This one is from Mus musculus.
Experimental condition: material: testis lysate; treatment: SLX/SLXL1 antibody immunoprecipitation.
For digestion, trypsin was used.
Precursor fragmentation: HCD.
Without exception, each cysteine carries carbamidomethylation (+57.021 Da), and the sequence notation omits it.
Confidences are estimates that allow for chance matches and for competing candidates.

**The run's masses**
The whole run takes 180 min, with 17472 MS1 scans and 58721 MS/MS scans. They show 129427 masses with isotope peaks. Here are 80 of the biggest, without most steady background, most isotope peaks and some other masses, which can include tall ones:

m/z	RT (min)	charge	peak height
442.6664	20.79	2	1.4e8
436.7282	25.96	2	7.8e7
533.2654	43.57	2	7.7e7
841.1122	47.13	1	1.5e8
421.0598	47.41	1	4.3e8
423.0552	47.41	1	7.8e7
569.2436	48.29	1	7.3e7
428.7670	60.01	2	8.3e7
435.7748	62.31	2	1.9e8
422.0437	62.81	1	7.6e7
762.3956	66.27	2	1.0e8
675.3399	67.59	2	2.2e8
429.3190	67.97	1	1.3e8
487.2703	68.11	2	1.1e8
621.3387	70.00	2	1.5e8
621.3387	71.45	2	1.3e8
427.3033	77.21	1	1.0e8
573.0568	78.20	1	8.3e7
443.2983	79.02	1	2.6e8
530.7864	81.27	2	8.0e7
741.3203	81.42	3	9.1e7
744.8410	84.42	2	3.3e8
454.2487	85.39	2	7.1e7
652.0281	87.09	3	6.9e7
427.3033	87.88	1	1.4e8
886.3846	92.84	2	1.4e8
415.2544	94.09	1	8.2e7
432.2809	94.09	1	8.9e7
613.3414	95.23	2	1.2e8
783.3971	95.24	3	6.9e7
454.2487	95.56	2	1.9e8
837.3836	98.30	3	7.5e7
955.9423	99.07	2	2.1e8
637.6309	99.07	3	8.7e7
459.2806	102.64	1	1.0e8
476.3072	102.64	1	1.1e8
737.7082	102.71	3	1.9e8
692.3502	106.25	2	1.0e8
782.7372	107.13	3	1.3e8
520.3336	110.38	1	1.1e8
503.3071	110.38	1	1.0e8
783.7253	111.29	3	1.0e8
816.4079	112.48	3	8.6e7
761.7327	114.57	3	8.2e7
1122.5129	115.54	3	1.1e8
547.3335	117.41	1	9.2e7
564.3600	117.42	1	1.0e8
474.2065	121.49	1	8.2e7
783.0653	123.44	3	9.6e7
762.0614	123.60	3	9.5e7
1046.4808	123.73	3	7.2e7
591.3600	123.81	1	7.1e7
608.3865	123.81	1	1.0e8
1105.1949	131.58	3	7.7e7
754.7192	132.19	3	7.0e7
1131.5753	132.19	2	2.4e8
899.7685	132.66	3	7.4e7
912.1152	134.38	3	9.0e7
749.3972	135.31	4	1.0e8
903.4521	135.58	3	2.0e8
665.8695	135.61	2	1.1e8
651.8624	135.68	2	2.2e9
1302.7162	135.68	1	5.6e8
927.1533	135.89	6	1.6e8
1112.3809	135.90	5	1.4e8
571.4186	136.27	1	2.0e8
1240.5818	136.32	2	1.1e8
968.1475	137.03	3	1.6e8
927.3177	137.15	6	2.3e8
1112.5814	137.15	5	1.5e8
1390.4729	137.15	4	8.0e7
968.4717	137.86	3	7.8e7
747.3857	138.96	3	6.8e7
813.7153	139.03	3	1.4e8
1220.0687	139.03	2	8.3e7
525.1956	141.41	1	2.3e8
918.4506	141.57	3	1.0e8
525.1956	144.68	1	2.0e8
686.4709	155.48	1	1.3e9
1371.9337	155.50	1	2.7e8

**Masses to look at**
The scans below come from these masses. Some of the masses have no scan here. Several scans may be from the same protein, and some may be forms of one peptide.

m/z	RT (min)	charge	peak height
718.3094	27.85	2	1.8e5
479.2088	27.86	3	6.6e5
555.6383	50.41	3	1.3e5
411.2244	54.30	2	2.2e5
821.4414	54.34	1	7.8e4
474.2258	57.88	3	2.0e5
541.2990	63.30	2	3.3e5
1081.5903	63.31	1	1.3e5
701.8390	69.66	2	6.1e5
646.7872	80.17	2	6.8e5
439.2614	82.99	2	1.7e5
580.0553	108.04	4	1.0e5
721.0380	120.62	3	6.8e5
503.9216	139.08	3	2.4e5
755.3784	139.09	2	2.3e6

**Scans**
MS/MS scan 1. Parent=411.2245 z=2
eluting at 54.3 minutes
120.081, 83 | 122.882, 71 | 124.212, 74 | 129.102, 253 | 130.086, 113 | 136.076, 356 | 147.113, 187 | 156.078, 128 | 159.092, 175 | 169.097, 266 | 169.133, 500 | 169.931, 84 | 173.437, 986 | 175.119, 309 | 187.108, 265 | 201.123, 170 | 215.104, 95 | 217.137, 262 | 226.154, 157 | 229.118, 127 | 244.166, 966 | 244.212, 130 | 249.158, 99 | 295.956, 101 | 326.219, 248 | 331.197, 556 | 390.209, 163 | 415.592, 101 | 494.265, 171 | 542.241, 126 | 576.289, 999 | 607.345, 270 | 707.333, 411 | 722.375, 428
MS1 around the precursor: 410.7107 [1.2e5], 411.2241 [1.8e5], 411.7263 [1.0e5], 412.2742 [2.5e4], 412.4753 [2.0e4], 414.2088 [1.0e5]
Peak assignments:
129.102  y1-H2O
130.086  y1-NH3
136.076  Imm-Y
147.113  y1
187.108  a2
215.104  b2
226.154  y2-H2O
244.166  y2
331.197  y3
494.265  y4
607.345  y5
722.375  y6
Ranked matches:
#1 VDLYSPK - 0.99
From: A-kinase anchor protein 4 (Akap4, Q60662)

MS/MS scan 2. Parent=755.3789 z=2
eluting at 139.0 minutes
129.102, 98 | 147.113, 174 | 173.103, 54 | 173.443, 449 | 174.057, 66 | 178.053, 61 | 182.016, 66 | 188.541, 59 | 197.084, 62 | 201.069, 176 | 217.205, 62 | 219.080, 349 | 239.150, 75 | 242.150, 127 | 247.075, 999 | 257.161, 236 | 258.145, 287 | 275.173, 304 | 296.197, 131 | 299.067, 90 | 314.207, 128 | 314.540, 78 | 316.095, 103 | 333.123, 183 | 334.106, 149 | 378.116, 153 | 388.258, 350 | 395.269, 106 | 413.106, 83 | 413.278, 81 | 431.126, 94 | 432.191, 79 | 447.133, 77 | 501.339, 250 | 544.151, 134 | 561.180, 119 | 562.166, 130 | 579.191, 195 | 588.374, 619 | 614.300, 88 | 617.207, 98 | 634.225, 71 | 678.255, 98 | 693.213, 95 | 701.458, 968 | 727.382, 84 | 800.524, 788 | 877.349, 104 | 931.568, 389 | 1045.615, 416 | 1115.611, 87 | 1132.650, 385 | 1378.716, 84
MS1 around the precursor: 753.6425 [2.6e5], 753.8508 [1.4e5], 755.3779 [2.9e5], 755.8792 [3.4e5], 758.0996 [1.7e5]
Peak assignments:
129.102  y1-H2O
147.113  y1
219.080  a2
242.150  internal IQ
247.075  b2
257.161  y2-H2O
258.145  y2-NH3
275.173  y2
296.197  internal LSL-H2O
314.207  internal LSL
316.095  internal DMS-H2O
333.123  internal MSN
334.106  internal DMS
378.116  b3
388.258  y3
413.278  internal VLSL
432.191  internal SNMV
447.133  b4-H2O
501.339  y4
561.180  b5-H2O
562.166  b5-NH3
579.191  b5
588.374  y5
693.213  b6-NH3
701.458  y6
800.524  y7
931.568  y8
1045.615  y9
1115.611  y10-NH3
1132.650  y10
1378.716  y12
Ranked matches:
#1 MDMSNMVLSLIQK - 0.99
From: A-kinase anchor protein 4 (Akap4, Q60662)

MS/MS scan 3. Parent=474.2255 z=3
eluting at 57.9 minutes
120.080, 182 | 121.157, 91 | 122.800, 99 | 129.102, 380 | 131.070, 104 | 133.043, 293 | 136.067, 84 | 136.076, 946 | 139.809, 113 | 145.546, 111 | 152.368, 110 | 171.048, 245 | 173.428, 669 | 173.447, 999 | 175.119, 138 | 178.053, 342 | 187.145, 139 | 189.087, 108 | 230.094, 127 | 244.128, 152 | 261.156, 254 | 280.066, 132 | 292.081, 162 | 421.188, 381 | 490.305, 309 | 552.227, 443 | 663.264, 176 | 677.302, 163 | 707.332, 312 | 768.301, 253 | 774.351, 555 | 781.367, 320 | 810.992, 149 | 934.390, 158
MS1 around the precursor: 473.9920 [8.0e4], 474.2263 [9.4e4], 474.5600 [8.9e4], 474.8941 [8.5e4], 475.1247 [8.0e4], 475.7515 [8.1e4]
Peak assignments:
120.080  Imm-F
129.102  y1-H2O
133.043  Imm-C(cam)
136.076  Imm-Y
244.128  y2-NH3
261.156  y2
421.188  y3
490.305  b4
552.227  y4
663.264  y5-H2O
768.301  y6
Ranked matches:
#1 KTFLYSEMCNK - 0.99
From: A-kinase anchor protein 4 (Akap4, Q60662)

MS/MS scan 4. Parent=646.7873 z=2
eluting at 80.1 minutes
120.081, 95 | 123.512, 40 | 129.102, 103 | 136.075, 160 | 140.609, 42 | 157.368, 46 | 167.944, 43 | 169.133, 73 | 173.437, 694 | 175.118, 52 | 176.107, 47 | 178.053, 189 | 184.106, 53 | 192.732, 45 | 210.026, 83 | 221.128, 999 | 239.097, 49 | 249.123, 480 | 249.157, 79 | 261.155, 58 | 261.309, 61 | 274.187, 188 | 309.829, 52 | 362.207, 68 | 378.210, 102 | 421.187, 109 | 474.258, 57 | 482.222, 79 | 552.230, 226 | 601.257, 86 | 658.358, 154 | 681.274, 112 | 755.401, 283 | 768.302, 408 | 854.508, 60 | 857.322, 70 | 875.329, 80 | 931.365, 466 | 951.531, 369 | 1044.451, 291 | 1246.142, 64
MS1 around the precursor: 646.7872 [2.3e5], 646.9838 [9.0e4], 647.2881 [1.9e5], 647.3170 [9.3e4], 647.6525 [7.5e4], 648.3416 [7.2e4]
Against scan 3, the neutral mass is about 128.09 Da lighter. Recurring here: that scan's y2, y3, y4 and y6. Shifted by that mass: that scan's b4 to 362.207 (b3 here).
Peak assignments:
120.081  Imm-F
129.102  y1-H2O
136.075  Imm-Y
221.128  a2
249.123  b2
261.155  y2
362.207  b3
421.187  y3
552.230  y4
681.274  y5
768.302  y6
931.365  y7
1044.451  y8
Ranked matches:
#1 TFLYSEMCNK - 0.99
From: A-kinase anchor protein 4 (Akap4, Q60662)

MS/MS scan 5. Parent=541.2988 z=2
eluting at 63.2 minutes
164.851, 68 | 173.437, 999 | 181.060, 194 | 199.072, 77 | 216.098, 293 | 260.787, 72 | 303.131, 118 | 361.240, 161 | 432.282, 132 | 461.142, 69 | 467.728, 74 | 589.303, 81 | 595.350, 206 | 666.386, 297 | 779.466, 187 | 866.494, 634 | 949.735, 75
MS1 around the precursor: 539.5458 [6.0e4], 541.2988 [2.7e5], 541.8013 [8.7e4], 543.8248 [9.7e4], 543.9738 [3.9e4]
Peak assignments:
199.072  b2-NH3
216.098  b2
303.131  b3
361.240  y3
432.282  y4
595.350  y5
666.386  y6
779.466  y7
866.494  y8
Ranked matches:
#1 SQSLAYATLK - 0.99
From: A-kinase anchor protein 4 (Akap4, Q60662)

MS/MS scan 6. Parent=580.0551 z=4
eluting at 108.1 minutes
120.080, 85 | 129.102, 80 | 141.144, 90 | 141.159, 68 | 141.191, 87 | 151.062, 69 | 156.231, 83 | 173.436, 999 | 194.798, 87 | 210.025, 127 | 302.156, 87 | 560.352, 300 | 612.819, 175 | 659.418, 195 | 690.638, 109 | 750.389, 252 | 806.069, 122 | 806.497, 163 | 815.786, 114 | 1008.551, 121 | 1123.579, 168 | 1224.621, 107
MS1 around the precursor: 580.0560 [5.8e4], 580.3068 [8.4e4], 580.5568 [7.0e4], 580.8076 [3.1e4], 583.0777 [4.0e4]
Peak assignments:
120.080  Imm-F
560.352  y5
612.819  y11++
659.418  y6
750.389  b7
806.497  y7
1008.551  y9
1123.579  y10
1224.621  y11
Ranked matches:
#1 NLHNITGVLMTDSDFVSAVKR - 0.90
From: A-kinase anchor protein 4 (Akap4, Q60662)

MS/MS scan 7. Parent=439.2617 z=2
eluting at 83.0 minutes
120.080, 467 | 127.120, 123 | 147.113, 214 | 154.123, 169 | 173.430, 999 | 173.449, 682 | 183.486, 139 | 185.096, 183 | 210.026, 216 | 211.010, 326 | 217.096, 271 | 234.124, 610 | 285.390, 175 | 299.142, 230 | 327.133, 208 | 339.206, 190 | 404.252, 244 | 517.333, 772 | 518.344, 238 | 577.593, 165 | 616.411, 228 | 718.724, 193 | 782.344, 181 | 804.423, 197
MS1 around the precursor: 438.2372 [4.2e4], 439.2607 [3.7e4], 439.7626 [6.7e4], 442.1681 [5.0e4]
Peak assignments:
120.080  Imm-F
147.113  y1
234.124  a2
404.252  y4
517.333  y5
616.411  y6
Ranked matches:
#1 NFVLGSIK - 0.98
From: Beta-gamma crystallin domain containing 3 (Crybg3, A0A338P6N4)

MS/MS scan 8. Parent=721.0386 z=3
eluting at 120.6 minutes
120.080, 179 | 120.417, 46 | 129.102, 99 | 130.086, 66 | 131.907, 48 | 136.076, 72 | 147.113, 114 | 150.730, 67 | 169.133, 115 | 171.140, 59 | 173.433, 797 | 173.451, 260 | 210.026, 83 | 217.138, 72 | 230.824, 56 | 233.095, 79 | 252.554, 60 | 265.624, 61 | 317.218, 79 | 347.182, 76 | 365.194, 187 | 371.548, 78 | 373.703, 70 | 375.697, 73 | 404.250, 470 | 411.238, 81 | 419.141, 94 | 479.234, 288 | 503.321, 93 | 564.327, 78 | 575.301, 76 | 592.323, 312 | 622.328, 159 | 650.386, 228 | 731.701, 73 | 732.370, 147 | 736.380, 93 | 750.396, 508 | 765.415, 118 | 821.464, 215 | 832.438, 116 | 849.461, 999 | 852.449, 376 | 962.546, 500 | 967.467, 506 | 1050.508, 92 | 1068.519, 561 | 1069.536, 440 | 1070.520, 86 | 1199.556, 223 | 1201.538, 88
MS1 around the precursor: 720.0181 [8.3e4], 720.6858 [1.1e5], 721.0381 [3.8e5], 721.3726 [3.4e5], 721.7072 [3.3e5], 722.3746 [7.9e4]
Compared with scan 6, the neutral mass is about 156.10 Da lighter. Shared peaks include scan 6's b7. Shifted by that mass: that scan's y5 to 404.250 (y4 here), y6 to 503.321 (y5 here), y7 to 650.386 (y6 here), y9 to 852.449 (y8 here), y10 to 967.467 (y9 here).
Peak assignments:
120.080  Imm-F
129.102  y1-H2O
130.086  y1-NH3
147.113  y1
233.095  internal MT
317.218  y3
347.182  b6++
365.194  b3
375.697  b7++
404.250  y4
419.141  internal TDSD
479.234  b4
503.321  y5
564.327  a5
575.301  b5-NH3
592.323  b5
650.386  y6
732.370  b7-H2O
750.396  b7
765.415  y7
821.464  a8
832.438  b8-NH3
849.461  b8
852.449  y8
962.546  b9
967.467  y9
1050.508  y10-H2O
1068.519  y10
1199.556  y11
Ranked matches:
#1 NLHNITGVLMTDSDFVSAVK - 0.99
From: A-kinase anchor protein 4 (Akap4, Q60662)

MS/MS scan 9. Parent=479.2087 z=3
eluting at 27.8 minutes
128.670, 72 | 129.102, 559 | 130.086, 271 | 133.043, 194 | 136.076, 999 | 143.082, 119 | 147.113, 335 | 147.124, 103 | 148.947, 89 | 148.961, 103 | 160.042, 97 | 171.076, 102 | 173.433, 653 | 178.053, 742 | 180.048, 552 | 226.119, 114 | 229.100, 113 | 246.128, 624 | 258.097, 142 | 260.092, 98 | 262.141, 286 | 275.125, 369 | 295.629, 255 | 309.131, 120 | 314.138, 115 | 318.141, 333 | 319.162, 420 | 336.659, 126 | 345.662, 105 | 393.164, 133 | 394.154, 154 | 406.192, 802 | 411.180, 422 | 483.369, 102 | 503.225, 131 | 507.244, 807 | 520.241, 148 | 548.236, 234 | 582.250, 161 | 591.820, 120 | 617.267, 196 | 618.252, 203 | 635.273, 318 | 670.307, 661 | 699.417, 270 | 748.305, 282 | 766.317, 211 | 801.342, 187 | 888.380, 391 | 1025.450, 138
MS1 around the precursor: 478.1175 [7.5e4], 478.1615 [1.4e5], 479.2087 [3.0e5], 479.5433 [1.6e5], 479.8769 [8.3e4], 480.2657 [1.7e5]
Peak assignments:
129.102  y1-H2O
130.086  y1-NH3
133.043  a1
136.076  Imm-Y
147.113  y1
246.128  a2
262.141  y2
275.125  internal HH
309.131  b5-H2O++
318.141  b5++
319.162  y3
393.164  b3-H2O
406.192  y4
411.180  b3
507.244  y5
548.236  b4
617.267  b5-H2O
635.273  b5
670.307  y6
748.305  b6-H2O
766.317  b6
801.342  y7
888.380  y8
1025.450  y9
Ranked matches:
#1 CLHHSMYTSGDK - 0.99
From: A-kinase anchor protein 4 (Akap4, Q60662)

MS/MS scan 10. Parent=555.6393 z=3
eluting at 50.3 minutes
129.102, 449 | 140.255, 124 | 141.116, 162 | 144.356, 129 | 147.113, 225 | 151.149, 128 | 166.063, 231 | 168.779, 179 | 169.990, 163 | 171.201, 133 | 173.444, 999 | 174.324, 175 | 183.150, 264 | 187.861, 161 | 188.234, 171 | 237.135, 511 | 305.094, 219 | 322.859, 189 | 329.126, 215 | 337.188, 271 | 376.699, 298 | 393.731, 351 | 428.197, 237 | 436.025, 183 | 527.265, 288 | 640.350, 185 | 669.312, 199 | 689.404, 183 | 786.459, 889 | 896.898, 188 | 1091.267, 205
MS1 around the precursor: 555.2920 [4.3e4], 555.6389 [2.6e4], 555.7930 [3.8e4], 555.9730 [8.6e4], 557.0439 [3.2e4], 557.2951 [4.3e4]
Peak assignments:
129.102  y1-H2O
147.113  y1
237.135  b2
305.094  internal SCG
329.126  internal PAC
393.731  y7++
428.197  internal PACV
527.265  internal PACVV
640.350  internal PACVVL
669.312  b6
689.404  y6
786.459  y7
Ranked matches:
#1 VHSCGKPIPACVVLK - 0.90
From: A-kinase anchor protein 4 (Akap4, Q60662)

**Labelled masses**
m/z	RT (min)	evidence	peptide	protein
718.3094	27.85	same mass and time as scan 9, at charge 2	CLHHSMYTSGDK	Akap4
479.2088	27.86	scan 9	CLHHSMYTSGDK	Akap4
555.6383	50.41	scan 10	VHSCGKPIPACVVLK	Akap4
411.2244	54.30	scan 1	VDLYSPK	Akap4
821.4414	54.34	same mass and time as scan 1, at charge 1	VDLYSPK	Akap4
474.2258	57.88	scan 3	KTFLYSEMCNK	Akap4
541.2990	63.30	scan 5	SQSLAYATLK	Akap4
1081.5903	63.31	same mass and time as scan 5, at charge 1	SQSLAYATLK	Akap4
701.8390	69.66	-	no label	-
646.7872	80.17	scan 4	TFLYSEMCNK	Akap4
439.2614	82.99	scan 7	NFVLGSIK	Crybg3
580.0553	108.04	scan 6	NLHNITGVLMTDSDFVSAVKR	Akap4
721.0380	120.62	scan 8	NLHNITGVLMTDSDFVSAVK	Akap4
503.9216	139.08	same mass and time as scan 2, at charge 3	MDMSNMVLSLIQK	Akap4
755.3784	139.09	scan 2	MDMSNMVLSLIQK	Akap4

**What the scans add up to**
- Scans 1, 2, 3, 4, 5, 6, 8, 9 and 10: 9 peptides of A-kinase anchor protein 4 (Akap4, Q60662). These scans cover residues 26-32, 246-257, 297-307, 353-367, 388-408, 442-451 and 625-637 of its 849 residues.